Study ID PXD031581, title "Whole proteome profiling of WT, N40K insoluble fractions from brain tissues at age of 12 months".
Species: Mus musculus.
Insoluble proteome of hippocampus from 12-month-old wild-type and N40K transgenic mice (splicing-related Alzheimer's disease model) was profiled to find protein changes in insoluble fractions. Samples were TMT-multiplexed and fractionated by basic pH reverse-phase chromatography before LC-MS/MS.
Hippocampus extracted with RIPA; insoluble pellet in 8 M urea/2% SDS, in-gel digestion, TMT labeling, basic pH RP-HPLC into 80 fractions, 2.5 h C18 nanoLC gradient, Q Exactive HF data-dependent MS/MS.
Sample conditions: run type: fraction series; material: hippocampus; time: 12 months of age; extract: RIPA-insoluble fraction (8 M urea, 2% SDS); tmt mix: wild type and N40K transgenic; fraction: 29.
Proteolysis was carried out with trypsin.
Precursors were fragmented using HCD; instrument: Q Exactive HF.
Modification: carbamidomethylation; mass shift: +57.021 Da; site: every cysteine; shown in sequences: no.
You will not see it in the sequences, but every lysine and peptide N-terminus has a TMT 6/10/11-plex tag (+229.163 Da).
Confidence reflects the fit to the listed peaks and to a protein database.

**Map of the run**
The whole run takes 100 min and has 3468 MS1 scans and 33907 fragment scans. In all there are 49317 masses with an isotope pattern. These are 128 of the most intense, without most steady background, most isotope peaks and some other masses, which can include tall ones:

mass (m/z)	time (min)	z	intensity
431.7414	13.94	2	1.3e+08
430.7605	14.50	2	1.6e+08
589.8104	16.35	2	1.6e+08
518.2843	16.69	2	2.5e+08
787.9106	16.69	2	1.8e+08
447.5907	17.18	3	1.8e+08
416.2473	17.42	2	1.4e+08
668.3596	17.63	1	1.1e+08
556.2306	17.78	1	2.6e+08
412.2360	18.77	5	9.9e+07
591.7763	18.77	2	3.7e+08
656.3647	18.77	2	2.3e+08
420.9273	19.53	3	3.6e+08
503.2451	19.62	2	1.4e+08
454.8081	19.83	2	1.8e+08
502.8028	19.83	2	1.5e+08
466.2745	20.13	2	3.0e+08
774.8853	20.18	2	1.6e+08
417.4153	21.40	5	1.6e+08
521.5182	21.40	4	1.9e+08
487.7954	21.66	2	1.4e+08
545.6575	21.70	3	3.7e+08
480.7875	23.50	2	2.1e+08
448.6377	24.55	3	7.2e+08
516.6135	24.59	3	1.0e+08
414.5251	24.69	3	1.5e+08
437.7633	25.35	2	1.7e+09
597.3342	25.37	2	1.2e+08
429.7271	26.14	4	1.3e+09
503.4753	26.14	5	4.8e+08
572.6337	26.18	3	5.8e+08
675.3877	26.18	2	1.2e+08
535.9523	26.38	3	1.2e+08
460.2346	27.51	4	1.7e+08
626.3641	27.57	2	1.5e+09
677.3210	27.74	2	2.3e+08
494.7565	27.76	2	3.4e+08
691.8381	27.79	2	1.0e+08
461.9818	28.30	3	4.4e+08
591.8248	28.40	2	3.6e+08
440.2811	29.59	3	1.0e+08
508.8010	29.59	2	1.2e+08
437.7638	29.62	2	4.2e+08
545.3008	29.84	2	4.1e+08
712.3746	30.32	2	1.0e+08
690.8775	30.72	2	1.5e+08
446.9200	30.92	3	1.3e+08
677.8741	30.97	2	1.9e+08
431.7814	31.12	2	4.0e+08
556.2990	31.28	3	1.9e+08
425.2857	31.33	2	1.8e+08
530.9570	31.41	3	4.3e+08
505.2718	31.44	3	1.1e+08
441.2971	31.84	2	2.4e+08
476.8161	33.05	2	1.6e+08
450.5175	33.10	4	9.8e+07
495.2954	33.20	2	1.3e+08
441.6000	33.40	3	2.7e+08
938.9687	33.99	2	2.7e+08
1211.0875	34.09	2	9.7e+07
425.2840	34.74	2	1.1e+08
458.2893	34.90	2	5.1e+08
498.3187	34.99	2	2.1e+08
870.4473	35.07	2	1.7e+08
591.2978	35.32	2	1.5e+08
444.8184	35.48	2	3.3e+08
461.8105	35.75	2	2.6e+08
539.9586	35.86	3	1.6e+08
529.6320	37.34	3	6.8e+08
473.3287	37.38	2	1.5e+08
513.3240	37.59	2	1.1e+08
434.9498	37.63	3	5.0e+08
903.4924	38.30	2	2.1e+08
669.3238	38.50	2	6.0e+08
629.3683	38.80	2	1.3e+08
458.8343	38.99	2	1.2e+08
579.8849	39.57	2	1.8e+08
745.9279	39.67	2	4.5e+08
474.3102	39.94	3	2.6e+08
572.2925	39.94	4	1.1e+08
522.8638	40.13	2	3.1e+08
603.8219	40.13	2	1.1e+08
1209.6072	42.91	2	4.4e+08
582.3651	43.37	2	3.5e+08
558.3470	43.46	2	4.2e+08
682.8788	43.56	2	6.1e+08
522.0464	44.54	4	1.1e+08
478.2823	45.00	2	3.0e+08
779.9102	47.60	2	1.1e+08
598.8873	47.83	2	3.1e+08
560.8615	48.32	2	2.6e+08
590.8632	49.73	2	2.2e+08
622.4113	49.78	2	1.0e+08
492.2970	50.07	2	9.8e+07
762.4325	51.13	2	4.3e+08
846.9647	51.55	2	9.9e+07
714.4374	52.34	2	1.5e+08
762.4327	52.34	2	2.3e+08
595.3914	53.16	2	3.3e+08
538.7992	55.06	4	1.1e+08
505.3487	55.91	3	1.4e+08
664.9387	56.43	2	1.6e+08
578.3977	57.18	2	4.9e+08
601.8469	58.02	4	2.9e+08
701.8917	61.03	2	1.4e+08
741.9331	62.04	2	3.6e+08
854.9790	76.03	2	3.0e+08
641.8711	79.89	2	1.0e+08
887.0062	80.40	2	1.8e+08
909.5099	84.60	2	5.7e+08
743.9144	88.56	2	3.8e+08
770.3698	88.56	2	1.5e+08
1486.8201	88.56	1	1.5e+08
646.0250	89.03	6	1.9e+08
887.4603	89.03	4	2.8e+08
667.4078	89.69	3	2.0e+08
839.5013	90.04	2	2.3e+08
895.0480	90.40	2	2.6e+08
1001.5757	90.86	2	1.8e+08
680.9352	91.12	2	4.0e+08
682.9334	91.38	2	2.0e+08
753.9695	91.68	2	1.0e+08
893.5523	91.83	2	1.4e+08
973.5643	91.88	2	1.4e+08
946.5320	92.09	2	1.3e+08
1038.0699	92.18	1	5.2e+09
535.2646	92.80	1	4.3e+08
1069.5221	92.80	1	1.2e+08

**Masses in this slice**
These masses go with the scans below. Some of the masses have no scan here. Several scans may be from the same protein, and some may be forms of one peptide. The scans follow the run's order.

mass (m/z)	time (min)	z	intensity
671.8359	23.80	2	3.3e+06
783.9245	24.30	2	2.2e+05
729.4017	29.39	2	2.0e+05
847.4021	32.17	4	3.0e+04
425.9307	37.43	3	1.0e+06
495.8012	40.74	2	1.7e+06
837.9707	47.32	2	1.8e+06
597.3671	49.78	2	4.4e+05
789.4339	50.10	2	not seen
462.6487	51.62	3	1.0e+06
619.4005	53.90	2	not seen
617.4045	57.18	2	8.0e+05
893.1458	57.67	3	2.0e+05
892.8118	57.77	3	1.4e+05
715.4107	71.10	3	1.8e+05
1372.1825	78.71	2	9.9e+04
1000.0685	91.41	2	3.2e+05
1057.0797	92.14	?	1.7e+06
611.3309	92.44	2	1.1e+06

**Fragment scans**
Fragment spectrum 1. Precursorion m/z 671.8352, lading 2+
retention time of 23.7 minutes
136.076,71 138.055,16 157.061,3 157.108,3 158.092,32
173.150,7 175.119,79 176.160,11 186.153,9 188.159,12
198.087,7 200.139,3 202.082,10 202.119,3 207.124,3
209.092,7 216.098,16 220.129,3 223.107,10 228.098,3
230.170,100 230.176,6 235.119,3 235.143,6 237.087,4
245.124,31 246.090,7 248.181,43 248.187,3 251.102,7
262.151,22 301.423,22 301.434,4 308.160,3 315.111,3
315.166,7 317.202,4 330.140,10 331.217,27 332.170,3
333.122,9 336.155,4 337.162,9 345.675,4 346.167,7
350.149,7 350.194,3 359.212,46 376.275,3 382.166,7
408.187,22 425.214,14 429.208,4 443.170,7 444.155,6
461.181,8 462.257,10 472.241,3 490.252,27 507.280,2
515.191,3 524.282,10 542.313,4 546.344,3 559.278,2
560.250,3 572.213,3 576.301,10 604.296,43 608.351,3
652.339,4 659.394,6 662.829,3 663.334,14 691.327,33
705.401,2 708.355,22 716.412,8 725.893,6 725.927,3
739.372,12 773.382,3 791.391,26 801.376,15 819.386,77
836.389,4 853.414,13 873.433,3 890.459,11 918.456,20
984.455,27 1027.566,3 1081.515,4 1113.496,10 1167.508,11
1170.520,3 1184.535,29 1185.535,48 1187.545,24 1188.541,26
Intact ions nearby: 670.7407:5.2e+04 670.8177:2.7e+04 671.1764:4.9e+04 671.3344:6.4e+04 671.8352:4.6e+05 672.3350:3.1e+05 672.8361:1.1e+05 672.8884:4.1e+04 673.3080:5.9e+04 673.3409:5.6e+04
Best hit: EMNSQVYSR
Assignment confidence: near certain, 99%
Not ruled out: none
Source protein: Probable phospholipid-transporting ATPase IIA (Atp9a, O70228)
Annotated peaks: 136.076 (imm Y), 157.108 (y1-H2O), 158.092 (y1-NH3), 175.119 (y1), 198.087 (internal-SQ-H2O), 202.082 (internal-NS), 216.098 (internal-SQ), 223.107 (internal-YS-CO), 230.170 (tag ion), 245.124 (y2-NH3), 246.090 (internal-MN), 251.102 (internal-YS), 262.151 (y2), 315.111 (internal-MNS-H2O), 315.166 (internal-SQV), 330.140 (internal-NSQ), 331.217 (a1), 333.122 (internal-MNS), 359.212 (b1), 408.187 (y3-NH3), 425.214 (y3), 429.208 (internal-NSQV), 461.181 (internal-MNSQ), 462.257 (a2), 472.241 (b2-H2O), 490.252 (b2), 524.282 (y4), 576.301 (a3), 604.296 (b3), 652.339 (y5), 662.829 (p-H2O 2+), 663.334 (a4), 691.327 (b4), 739.372 (y6), 791.391 (a5), 801.376 (b5-H2O), 819.386 (b5), 836.389 (y7-NH3), 853.414 (y7), 890.459 (a6), 918.456 (b6), 984.455 (y8), 1081.515 (b7)

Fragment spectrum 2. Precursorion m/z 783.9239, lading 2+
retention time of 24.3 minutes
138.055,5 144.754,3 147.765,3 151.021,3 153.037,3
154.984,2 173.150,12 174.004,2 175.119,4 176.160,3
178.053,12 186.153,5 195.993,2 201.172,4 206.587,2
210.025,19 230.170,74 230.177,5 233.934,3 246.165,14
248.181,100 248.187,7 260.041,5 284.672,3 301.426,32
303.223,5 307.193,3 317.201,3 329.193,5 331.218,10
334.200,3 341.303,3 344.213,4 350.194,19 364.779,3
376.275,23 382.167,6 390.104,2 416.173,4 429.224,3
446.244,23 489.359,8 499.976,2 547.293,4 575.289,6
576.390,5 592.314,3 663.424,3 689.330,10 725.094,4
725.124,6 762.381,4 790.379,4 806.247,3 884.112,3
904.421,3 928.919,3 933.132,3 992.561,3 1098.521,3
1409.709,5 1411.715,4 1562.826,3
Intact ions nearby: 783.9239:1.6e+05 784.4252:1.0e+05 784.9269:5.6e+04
Best hit: TDENTNSSLK
Assignment confidence: near certain, 99%
Not ruled out: none
Source protein: AP-4 complex accessory subunit RUSC1 (Rusc1, Q8BG26)
Annotated peaks: 230.170 (tag ion), 303.223 (a1), 331.218 (b1), 376.275 (y1), 446.244 (b2), 489.359 (y2), 547.293 (a3), 575.289 (b3), 576.390 (y3), 663.424 (y4), 689.330 (b4), 762.381 (a5), 790.379 (b5), 904.421 (b6), 992.561 (y7)

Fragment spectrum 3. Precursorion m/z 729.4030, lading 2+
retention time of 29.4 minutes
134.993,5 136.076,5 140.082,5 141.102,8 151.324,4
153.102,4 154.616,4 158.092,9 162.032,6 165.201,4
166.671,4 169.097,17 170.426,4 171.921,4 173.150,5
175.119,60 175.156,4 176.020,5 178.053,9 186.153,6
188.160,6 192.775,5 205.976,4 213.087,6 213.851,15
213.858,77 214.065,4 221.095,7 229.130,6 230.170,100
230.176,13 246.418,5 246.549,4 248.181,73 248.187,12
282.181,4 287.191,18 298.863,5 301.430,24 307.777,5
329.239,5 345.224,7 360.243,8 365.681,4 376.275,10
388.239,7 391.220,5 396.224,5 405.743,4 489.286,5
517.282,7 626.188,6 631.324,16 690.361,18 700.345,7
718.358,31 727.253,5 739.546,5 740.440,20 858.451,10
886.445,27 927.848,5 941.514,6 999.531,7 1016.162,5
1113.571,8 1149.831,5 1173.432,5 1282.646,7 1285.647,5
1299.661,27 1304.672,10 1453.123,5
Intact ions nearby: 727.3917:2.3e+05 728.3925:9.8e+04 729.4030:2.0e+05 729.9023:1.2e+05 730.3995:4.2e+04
Best hit: GTENSPALNVAR
Assignment confidence: near certain, 99%
Not ruled out: none
Source protein: Inhibitor of Bruton tyrosine kinase (Ibtk, Q6ZPR6)
Annotated peaks: 158.092 (y1-NH3), 175.119 (y1), 229.130 (y2-NH3), 230.170 (tag ion), 282.181 (internal-PAL), 287.191 (b1), 345.224 (y3), 360.243 (a2), 388.239 (b2), 396.224 (internal-PALN), 489.286 (a3), 517.282 (b3), 631.324 (b4), 690.361 (a5), 700.345 (b5-H2O), 718.358 (b5), 740.440 (y7), 858.451 (a7), 886.445 (b7), 941.514 (y9), 999.531 (b8), 1113.571 (b9)

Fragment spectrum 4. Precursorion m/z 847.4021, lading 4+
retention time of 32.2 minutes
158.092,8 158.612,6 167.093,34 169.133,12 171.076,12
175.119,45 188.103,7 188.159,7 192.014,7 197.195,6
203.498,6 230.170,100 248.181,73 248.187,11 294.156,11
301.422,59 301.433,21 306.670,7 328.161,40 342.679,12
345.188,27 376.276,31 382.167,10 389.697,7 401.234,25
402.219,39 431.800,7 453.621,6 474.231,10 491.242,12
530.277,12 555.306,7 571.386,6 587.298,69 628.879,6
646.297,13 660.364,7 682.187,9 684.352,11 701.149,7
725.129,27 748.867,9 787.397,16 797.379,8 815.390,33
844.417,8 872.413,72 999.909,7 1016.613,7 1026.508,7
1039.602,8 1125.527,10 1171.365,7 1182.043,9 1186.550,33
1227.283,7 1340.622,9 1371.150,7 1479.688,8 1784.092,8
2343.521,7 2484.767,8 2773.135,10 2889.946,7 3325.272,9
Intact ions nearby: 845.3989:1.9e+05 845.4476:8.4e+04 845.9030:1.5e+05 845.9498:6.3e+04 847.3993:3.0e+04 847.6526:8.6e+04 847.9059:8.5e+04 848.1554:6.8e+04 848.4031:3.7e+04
Best hit: GDQGPMGHQGPVGQEGEPGRP[Oxidation]GSP[Oxidation]GLP[Oxidation]GMP[Oxidation]GR
Assignment confidence: long shot, 35%
Not ruled out: none
Source protein: Collagen alpha-2(IV) chain (Col4a2, P08122), if the peptide is right
Annotated peaks: 158.092 (y1-NH3), 175.119 (y1), 230.170 (tag ion), 328.161 (y3-NH3), 345.188 (y3), 402.219 (b2), 530.277 (b3), 587.298 (b4), 646.297 (y6), 684.352 (b5), 748.867 (y15 2+), 787.397 (a6), 797.379 (b6-H2O), 815.390 (b6), 844.417 (a7), 872.413 (b7), 1125.527 (y23 2+), 1186.550 (y12), 1371.150 (b26 2+), 1479.688 (y15-NH3)

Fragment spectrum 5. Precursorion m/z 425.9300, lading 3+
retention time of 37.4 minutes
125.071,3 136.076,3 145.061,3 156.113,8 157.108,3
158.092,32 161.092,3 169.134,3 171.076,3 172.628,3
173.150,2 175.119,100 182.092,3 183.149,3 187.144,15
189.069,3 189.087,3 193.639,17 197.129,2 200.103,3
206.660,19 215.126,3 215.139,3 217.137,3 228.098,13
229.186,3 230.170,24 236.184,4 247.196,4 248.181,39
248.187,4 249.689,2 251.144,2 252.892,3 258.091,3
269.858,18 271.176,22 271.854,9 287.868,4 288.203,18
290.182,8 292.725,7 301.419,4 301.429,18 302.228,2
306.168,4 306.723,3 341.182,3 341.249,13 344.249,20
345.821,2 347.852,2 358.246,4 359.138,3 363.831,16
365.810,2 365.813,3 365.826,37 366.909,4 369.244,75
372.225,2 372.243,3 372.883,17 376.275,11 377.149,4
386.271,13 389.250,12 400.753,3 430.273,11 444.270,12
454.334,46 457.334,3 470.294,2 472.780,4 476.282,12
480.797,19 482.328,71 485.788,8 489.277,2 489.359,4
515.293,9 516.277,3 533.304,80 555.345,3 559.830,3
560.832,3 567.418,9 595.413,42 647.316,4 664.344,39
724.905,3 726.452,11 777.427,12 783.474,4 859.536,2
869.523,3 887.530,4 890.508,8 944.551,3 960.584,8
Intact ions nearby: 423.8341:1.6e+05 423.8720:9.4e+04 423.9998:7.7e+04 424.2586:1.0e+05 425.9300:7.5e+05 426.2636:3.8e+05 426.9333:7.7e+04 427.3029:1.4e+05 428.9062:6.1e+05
Best hit: RILMGSTLR
Assignment confidence: near certain, 99%
Not ruled out: none
Source protein: cAMP-dependent protein kinase type I-alpha regulatory subunit (Prkar1a, Q9DBC7) (or a close relative)
Annotated peaks: 145.061 (internal-GS), 157.108 (y1-H2O), 158.092 (y1-NH3), 161.092 (internal-ST-CO), 171.076 (internal-ST-H2O), 175.119 (y1), 187.144 (internal-TL-CO), 189.069 (internal-MG), 189.087 (internal-ST), 193.639 (b1 2+), 197.129 (internal-TL-H2O), 215.139 (internal-TL), 230.170 (tag ion), 271.176 (y2-NH3), 288.203 (y2), 306.723 (b3 2+), 372.225 (y3-NH3), 372.243 (b4 2+), 377.149 (internal-MGST), 386.271 (b1), 389.250 (y3), 400.753 (b5 2+), 444.270 (b6 2+), 476.282 (y4), 482.328 (b2-NH3), 485.788 (b7-H2O 2+), 515.293 (y5-H2O), 516.277 (y5-NH3), 533.304 (y5), 595.413 (b3-NH3), 647.316 (y6-NH3), 664.344 (y6), 726.452 (b4-NH3), 777.427 (y7), 783.474 (b5-NH3), 859.536 (a6), 869.523 (b6-H2O), 887.530 (b6), 890.508 (y8)

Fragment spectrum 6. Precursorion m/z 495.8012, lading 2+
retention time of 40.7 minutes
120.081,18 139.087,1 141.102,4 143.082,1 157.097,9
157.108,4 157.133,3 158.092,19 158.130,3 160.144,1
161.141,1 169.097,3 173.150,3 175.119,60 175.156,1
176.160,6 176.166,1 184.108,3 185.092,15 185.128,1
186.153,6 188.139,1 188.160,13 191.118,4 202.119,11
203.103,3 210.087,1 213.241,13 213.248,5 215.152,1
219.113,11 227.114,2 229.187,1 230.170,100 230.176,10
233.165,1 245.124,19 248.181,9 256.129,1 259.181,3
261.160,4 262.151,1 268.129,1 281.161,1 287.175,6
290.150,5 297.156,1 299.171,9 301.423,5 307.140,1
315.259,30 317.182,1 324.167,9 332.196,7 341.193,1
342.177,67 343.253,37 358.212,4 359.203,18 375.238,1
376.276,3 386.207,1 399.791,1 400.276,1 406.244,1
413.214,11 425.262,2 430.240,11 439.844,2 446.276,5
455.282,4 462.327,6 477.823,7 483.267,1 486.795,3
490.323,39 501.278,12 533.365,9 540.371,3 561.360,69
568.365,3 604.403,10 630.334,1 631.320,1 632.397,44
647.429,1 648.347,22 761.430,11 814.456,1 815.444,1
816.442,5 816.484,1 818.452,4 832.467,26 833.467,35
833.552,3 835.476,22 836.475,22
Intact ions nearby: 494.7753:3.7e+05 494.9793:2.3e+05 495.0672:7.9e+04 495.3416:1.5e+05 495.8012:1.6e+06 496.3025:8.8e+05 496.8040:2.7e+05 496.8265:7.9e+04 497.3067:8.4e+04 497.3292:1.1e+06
Best hit: LFAAPSR
Assignment confidence: near certain, 99%
Not ruled out: none
Source protein: A-type voltage-gated potassium channel KCND1 (Kcnd1, Q03719) (or a close relative)
Annotated peaks: 120.081 (imm F), 141.102 (internal-AP-CO), 143.082 (internal-AA), 157.097 (internal-PS-CO), 157.108 (y1-H2O), 158.092 (y1-NH3), 169.097 (internal-AP), 175.119 (y1), 185.092 (internal-PS), 191.118 (internal-FA-CO), 219.113 (internal-FA), 230.170 (tag ion), 245.124 (y2-NH3), 256.129 (internal-APS), 262.151 (y2), 290.150 (internal-FAA), 315.259 (a1), 341.193 (y3-H2O), 342.177 (y3-NH3), 343.253 (b1), 359.203 (y3), 413.214 (y4-NH3), 430.240 (y4), 462.327 (a2), 483.267 (y5-H2O), 486.795 (p-H2O 2+), 490.323 (b2), 501.278 (y5), 533.365 (a3), 561.360 (b3), 604.403 (a4), 630.334 (y6-H2O), 631.320 (y6-NH3), 632.397 (b4), 648.347 (y6), 816.484 (b6)

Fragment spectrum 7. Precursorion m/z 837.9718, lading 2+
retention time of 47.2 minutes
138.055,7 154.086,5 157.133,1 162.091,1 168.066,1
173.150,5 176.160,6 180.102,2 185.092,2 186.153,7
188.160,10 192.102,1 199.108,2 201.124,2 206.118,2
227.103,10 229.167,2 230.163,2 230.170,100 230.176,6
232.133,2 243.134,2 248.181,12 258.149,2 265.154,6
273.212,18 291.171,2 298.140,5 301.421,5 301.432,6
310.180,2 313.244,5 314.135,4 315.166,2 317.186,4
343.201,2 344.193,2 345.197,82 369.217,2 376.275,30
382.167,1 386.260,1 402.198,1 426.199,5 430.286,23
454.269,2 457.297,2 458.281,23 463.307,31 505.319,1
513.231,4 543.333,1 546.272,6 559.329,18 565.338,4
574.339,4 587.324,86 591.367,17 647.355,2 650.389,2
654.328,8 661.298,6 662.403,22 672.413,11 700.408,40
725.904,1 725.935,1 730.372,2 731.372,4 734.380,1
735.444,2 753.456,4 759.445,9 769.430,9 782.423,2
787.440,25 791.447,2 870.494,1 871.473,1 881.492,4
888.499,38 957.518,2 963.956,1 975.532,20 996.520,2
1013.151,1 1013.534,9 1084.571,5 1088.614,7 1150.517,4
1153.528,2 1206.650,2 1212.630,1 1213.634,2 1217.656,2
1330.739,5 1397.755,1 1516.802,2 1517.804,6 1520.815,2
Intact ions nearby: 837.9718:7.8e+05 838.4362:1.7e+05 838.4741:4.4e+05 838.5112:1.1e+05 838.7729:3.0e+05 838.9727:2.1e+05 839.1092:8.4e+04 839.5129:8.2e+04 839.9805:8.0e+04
Best hit: DIELSPEAQSK
Assignment confidence: near certain, 99%
Not ruled out: none
Source protein: Monofunctional C1-tetrahydrofolate synthase, mitochondrial (Mthfd1l, Q3V3R1)
Annotated peaks: 185.092 (internal-SP), 199.108 (internal-PE-CO), 201.124 (internal-LS), 227.103 (internal-PE), 230.170 (tag ion), 243.134 (internal-IE), 298.140 (internal-PEA), 314.135 (internal-SPE), 345.197 (b1), 376.275 (y1), 426.199 (internal-PEAQ), 430.286 (a2), 458.281 (b2), 463.307 (y2), 513.231 (internal-PEAQS), 559.329 (a3), 574.339 (y3-NH3), 587.324 (b3), 591.367 (y3), 662.403 (y4), 672.413 (a4), 700.408 (b4), 759.445 (a5), 769.430 (b5-H2O), 787.440 (b5), 791.447 (y5), 870.494 (y6-H2O), 871.473 (y6-NH3), 888.499 (y6), 957.518 (y7-H2O), 975.532 (y7), 1013.534 (b7), 1084.571 (b8), 1088.614 (y8), 1212.630 (b9), 1213.634 (b9 13C), 1217.656 (y9), 1330.739 (y10)

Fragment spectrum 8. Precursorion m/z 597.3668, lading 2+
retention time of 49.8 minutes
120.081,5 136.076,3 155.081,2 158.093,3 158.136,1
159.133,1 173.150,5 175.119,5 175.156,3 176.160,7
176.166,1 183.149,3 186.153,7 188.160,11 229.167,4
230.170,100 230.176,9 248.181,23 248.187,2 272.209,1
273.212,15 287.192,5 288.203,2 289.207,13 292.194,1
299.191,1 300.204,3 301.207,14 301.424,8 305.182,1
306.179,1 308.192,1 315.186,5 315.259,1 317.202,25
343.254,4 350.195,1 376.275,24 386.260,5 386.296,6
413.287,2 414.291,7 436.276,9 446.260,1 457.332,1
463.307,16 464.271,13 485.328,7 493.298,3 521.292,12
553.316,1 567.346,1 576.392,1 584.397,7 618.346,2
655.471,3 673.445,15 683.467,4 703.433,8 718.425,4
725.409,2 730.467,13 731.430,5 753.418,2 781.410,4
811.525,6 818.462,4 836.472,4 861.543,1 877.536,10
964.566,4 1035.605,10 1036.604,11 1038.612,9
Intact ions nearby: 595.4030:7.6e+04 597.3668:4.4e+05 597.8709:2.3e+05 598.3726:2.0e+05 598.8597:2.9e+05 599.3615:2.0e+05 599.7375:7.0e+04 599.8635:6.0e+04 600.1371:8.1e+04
Best hit: SFGPLSK
Assignment confidence: near certain, 99%
Not ruled out: none
Source protein: Ephrin type-B receptor 3 (Ephb3, P54754)
Annotated peaks: 120.081 (imm F), 230.170 (tag ion), 289.207 (a1), 317.202 (b1), 376.275 (y1), 436.276 (a2), 446.260 (b2-H2O), 463.307 (y2), 464.271 (b2), 493.298 (a3), 521.292 (b3), 576.392 (y3), 618.346 (b4), 673.445 (y4), 703.433 (a5), 730.467 (y5), 731.430 (b5), 818.462 (b6), 877.536 (y6)

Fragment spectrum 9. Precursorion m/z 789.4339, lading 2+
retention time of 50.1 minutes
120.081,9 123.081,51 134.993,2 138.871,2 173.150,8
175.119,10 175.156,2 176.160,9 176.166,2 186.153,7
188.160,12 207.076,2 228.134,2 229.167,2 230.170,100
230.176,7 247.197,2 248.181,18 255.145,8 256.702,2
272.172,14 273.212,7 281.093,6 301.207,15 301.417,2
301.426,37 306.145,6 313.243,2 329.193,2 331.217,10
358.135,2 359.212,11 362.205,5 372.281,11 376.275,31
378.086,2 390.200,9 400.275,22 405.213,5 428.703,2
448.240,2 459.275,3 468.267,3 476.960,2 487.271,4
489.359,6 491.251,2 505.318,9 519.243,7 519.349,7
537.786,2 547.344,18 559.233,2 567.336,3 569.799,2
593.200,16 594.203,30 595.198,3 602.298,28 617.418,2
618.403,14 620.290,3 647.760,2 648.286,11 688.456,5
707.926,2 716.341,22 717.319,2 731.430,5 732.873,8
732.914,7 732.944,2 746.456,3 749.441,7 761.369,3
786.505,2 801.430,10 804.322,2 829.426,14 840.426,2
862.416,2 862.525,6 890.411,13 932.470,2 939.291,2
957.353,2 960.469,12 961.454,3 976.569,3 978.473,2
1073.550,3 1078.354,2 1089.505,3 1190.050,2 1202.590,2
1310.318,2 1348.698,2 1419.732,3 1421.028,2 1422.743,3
Best hit: EQDNLMLEK
Assignment confidence: near certain, 99%
Not ruled out: none
Source protein: Zinc finger SWIM domain-containing protein 8 (Zswim8, Q3UHH1)
Annotated peaks: 230.170 (tag ion), 331.217 (a1), 358.135 (internal-QDN), 359.212 (b1), 376.275 (y1), 459.275 (a2), 487.271 (b2), 505.318 (y2), 537.786 (y7-NH3 2+), 602.298 (b3), 618.403 (y3), 716.341 (b4), 731.430 (y4-H2O), 749.441 (y4), 801.430 (a5), 829.426 (b5), 862.525 (y5), 932.470 (a6), 960.469 (b6), 976.569 (y6), 1073.550 (b7), 1202.590 (b8)

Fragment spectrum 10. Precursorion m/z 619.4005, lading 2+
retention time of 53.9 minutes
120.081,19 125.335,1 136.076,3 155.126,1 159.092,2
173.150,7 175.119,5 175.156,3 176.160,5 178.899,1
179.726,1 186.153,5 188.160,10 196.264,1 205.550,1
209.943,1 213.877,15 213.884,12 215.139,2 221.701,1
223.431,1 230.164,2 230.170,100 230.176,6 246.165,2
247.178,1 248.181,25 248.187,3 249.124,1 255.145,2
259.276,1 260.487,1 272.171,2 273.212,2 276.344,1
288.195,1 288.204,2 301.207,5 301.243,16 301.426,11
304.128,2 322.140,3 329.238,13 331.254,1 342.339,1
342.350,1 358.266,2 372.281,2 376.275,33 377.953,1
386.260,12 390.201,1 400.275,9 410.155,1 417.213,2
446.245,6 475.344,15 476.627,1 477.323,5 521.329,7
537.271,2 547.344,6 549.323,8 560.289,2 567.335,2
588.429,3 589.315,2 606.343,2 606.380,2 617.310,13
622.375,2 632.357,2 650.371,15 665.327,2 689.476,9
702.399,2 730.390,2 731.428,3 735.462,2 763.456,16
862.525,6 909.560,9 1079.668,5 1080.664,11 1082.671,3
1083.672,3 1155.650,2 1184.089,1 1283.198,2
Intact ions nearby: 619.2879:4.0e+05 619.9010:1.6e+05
Best hit: VGYTLVK
Assignment confidence: near certain, 99%
Not ruled out: none
Source protein: a variant or close relative of Collagen alpha-2(IV) chain (Col4a2, P08122)
Annotated peaks: 136.076 (imm Y), 230.170 (tag ion), 301.243 (a1), 304.128 (internal-GYT-H2O), 322.140 (internal-GYT), 329.238 (b1), 358.266 (a2), 376.275 (y1), 386.260 (b2), 475.344 (y2), 521.329 (a3), 549.323 (b3), 588.429 (y3), 622.375 (a4), 632.357 (b4-H2O), 650.371 (b4), 689.476 (y4), 735.462 (a5), 763.456 (b5), 862.525 (b6), 909.560 (y6)

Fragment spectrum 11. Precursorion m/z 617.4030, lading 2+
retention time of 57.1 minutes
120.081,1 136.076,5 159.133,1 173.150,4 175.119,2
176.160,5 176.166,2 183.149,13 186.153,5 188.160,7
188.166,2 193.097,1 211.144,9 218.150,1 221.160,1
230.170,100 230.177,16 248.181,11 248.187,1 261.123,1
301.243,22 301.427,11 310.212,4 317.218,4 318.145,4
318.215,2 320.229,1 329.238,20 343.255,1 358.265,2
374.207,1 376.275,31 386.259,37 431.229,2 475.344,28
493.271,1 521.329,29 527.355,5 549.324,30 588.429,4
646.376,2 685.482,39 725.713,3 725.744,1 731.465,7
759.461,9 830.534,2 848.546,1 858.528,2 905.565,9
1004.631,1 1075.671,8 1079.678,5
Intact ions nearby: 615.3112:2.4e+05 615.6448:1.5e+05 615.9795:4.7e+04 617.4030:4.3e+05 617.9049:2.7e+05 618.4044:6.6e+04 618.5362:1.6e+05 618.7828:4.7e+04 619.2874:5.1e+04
Best hit: VGYPIVK
Assignment confidence: near certain, 99%
Not ruled out: none
Source protein: Tumor necrosis factor-inducible gene 6 protein (Tnfaip6, O08859)
Annotated peaks: 136.076 (imm Y), 183.149 (internal-PI-CO), 211.144 (internal-PI), 230.170 (tag ion), 261.123 (internal-YP), 301.243 (a1), 310.212 (internal-PIV), 318.145 (internal-GYP), 329.238 (b1), 358.265 (a2), 374.207 (internal-YPI), 376.275 (y1), 386.259 (b2), 431.229 (internal-GYPI), 475.344 (y2), 521.329 (a3), 549.324 (b3), 588.429 (y3), 646.376 (b4), 685.482 (y4), 731.465 (a5), 759.461 (b5), 830.534 (a6), 848.546 (y5), 858.528 (b6), 905.565 (y6)

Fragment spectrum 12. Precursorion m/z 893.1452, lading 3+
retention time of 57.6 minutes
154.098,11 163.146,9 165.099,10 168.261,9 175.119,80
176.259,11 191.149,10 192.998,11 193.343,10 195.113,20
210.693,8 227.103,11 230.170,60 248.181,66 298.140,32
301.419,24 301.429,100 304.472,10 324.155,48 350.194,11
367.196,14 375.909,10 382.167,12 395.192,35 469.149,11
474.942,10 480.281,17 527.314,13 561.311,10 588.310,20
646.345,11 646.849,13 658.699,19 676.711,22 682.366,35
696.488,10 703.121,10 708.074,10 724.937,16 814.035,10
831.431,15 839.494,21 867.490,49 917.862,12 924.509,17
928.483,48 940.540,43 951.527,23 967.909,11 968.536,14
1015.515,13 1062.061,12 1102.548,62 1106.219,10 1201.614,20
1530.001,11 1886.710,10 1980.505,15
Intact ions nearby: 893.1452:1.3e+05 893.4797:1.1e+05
Best hit: RGTPPETPPEALVSSPGSVVQADR isolated at M+1
Assignment confidence: very likely, 90%
Not ruled out: none
Source protein: AP-4 complex accessory subunit RUSC1 (Rusc1, Q8BG26)
Annotated peaks: 175.119 (y1), 230.170 (tag ion), 298.140 (internal-PEA), 324.155 (internal-PPE), 395.192 (internal-PPEA), 527.314 (b3-NH3), 588.310 (y5), 646.345 (b10 2+), 646.849 (b10 2+ 13C), 831.431 (y8), 839.494 (a6), 867.490 (b6), 928.483 (y9), 940.540 (a7), 968.536 (b7), 1015.515 (y10), 1102.548 (y11), 1201.614 (y12)

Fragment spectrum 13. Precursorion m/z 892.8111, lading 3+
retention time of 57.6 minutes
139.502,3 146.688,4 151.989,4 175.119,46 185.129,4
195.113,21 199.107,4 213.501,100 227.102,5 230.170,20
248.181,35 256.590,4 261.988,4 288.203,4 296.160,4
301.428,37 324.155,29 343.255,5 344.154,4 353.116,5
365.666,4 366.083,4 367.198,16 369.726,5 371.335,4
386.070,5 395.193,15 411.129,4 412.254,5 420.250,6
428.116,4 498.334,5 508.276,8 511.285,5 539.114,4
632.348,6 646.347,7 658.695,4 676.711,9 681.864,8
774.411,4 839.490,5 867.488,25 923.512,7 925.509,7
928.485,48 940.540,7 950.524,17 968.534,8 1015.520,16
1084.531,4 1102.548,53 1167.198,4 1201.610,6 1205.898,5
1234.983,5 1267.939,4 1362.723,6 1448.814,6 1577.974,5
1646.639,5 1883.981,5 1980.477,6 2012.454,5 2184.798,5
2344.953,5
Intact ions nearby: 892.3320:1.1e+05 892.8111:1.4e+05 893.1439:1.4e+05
Best hit: RGTPPETPPEALVSSPGSVVQADR
Assignment confidence: near certain, 99%
Not ruled out: none
Source protein: AP-4 complex accessory subunit RUSC1 (Rusc1, Q8BG26)
Annotated peaks: 175.119 (y1), 230.170 (tag ion), 296.160 (internal-TPP), 324.155 (internal-PPE), 344.154 (y3-NH3), 369.726 (b5 2+), 395.193 (internal-PPEA), 508.276 (internal-PPEAL), 646.347 (b10 2+), 681.864 (b11 2+), 774.411 (y7), 839.490 (a6), 867.488 (b6), 928.485 (y9), 940.540 (a7), 950.524 (b7-H2O), 968.534 (b7), 1015.520 (y10), 1084.531 (y11-H2O), 1102.548 (y11), 1201.610 (y12), 1362.723 (b11)

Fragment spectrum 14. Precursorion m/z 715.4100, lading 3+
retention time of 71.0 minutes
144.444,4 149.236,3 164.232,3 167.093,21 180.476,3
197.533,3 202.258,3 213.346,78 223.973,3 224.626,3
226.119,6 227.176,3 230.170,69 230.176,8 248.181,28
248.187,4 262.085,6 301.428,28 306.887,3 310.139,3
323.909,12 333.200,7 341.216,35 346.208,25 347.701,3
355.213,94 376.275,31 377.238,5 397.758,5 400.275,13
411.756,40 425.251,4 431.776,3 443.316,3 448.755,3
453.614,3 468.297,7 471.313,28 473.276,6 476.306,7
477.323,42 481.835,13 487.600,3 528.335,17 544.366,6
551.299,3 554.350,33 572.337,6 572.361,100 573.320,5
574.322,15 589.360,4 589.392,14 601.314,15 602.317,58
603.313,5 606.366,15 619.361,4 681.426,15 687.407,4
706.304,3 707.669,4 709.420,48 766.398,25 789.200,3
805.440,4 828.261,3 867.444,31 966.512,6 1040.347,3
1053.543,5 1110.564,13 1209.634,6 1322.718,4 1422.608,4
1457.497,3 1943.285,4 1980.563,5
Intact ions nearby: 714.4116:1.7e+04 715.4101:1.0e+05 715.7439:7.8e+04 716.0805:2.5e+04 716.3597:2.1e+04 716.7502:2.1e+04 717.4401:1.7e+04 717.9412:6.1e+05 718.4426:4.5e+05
Best hit: GLATHILVGSVTCETK
Assignment confidence: near certain, 99%
Not ruled out: none
Source protein: Rho family-interacting cell polarization regulator 2 (Ripor2, Q80U16)
Annotated peaks: 227.176 (internal-IL), 230.170 (tag ion), 262.085 (internal-TC), 346.208 (b5-H2O 2+), 355.213 (b5 2+), 376.275 (y1), 400.275 (b2), 411.756 (b6 2+), 443.316 (a3), 468.297 (b7 2+), 471.313 (b3), 477.323 (y2), 544.366 (a4), 554.350 (b4-H2O), 572.361 (b4), 606.366 (y3), 681.426 (a5), 709.420 (b5), 766.398 (y4), 867.444 (y5), 966.512 (y6), 1053.543 (y7), 1110.564 (y8), 1209.634 (y9), 1322.718 (y10)

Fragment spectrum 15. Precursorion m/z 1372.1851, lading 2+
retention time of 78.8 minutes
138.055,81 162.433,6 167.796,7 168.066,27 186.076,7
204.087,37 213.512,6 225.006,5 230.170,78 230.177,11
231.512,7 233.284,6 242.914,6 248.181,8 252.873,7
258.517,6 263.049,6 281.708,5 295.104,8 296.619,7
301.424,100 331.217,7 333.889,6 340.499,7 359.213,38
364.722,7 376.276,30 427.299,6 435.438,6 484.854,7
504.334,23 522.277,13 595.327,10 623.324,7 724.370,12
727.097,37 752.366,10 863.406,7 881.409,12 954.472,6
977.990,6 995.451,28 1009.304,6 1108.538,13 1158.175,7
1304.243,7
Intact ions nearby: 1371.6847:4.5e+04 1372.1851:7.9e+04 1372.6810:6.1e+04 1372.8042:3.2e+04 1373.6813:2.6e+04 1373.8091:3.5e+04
Best hit: EYTEENIQLVADGCCNLQK isolated at M+1
Assignment confidence: near certain, 98%
Not ruled out: none
Source protein: Monofunctional C1-tetrahydrofolate synthase, mitochondrial (Mthfd1l, Q3V3R1)
Annotated peaks: 230.170 (tag ion), 331.217 (a1), 359.213 (b1), 376.276 (y1), 504.334 (y2), 522.277 (b2), 595.327 (a3), 623.324 (b3), 724.370 (a4), 752.366 (b4), 863.406 (b5-H2O), 881.409 (b5), 995.451 (b6), 1108.538 (b7)

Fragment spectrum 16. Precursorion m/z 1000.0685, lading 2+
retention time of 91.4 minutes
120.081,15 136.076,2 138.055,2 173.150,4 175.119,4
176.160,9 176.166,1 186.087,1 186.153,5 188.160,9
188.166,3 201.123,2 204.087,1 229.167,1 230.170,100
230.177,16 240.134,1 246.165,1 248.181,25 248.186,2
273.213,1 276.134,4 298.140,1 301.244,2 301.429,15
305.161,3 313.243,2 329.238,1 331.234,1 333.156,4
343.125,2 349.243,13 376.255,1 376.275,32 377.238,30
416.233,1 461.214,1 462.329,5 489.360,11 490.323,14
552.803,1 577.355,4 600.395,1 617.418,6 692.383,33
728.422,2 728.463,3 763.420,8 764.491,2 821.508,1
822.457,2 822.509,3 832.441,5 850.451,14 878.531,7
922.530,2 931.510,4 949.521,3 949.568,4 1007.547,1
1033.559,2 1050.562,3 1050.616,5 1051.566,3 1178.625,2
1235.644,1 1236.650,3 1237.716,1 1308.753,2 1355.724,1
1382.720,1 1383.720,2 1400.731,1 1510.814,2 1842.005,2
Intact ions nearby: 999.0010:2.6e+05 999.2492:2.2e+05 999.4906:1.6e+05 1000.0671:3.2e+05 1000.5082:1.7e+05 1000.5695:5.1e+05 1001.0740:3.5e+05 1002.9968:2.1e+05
Best hit: FLSDASVTAGGFQIK
Assignment confidence: near certain, 99%
Not ruled out: none
Source protein: Tumor necrosis factor-inducible gene 6 protein (Tnfaip6, O08859)
Annotated peaks: 120.081 (imm F), 186.087 (internal-AGG), 201.123 (internal-LS), 230.170 (tag ion), 276.134 (internal-FQ), 333.156 (internal-GFQ), 349.243 (a1), 376.275 (y1), 377.238 (b1), 462.329 (a2), 489.360 (y2), 490.323 (b2), 577.355 (b3), 600.395 (y3-NH3), 617.418 (y3), 692.383 (b4), 763.420 (b5), 764.491 (y4), 821.508 (y5), 822.457 (a6), 832.441 (b6-H2O), 850.451 (b6), 878.531 (y6), 931.510 (b7-H2O), 949.521 (b7), 949.568 (y7), 1050.562 (b8), 1050.616 (y8), 1051.566 (b8 13C), 1178.625 (b10), 1235.644 (b11), 1382.720 (b12), 1383.720 (b12 13C)

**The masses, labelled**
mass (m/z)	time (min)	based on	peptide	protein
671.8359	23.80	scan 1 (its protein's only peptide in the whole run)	EMNSQVYSR	Atp9a (rests on one peptide)
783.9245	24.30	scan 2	TDENTNSSLK	Rusc1
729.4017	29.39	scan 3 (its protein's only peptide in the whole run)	GTENSPALNVAR	Ibtk (rests on one peptide)
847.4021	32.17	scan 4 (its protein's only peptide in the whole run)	GDQGPMGHQGPVGQEGEPGRP[Oxidation]GSP[Oxidation]GLP[Oxidation]GMP[Oxidation]GR (only a guess)	Col4a2, if the peptide is right (rests on one peptide)
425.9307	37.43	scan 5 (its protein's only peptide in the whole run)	RILMGSTLR	Prkar1a (or a close relative) (rests on one peptide)
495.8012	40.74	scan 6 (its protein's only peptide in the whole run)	LFAAPSR	Kcnd1 (or a close relative) (rests on one peptide)
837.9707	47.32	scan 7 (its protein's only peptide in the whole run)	DIELSPEAQSK	Mthfd1l (rests on one peptide)
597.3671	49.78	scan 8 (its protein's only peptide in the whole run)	SFGPLSK	Ephb3 (rests on one peptide)
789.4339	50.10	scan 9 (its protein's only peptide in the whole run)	EQDNLMLEK	Zswim8 (rests on one peptide)
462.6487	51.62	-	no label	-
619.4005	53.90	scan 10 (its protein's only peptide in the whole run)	VGYTLVK	a variant or close relative of Col4a2 (rests on one peptide)
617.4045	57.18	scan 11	VGYPIVK	Tnfaip6
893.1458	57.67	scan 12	RGTPPETPPEALVSSPGSVVQADR isolated at M+1	Rusc1
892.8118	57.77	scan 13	RGTPPETPPEALVSSPGSVVQADR	Rusc1
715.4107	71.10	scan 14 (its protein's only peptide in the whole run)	GLATHILVGSVTCETK	Ripor2 (rests on one peptide)
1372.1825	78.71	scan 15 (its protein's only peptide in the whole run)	EYTEENIQLVADGCCNLQK isolated at M+1	Mthfd1l (rests on one peptide)
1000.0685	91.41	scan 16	FLSDASVTAGGFQIK	Tnfaip6
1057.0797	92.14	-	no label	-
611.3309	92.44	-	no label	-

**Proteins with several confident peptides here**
- Scans 2, 12 and 13: 2 peptides of AP-4 complex accessory subunit RUSC1 (Rusc1, Q8BG26). These scans cover residues 255-264 and 815-838 of its 893 residues.
- Scans 7 and 15: 2 peptides of Monofunctional C1-tetrahydrofolate synthase, mitochondrial (Mthfd1l, Q3V3R1). These scans cover residues 764-782 and 880-890 of its 977 residues.
- Scans 11 and 16: 2 peptides of Tumor necrosis factor-inducible gene 6 protein (Tnfaip6, O08859). These scans cover residues 92-98 and 229-243 of its 275 residues.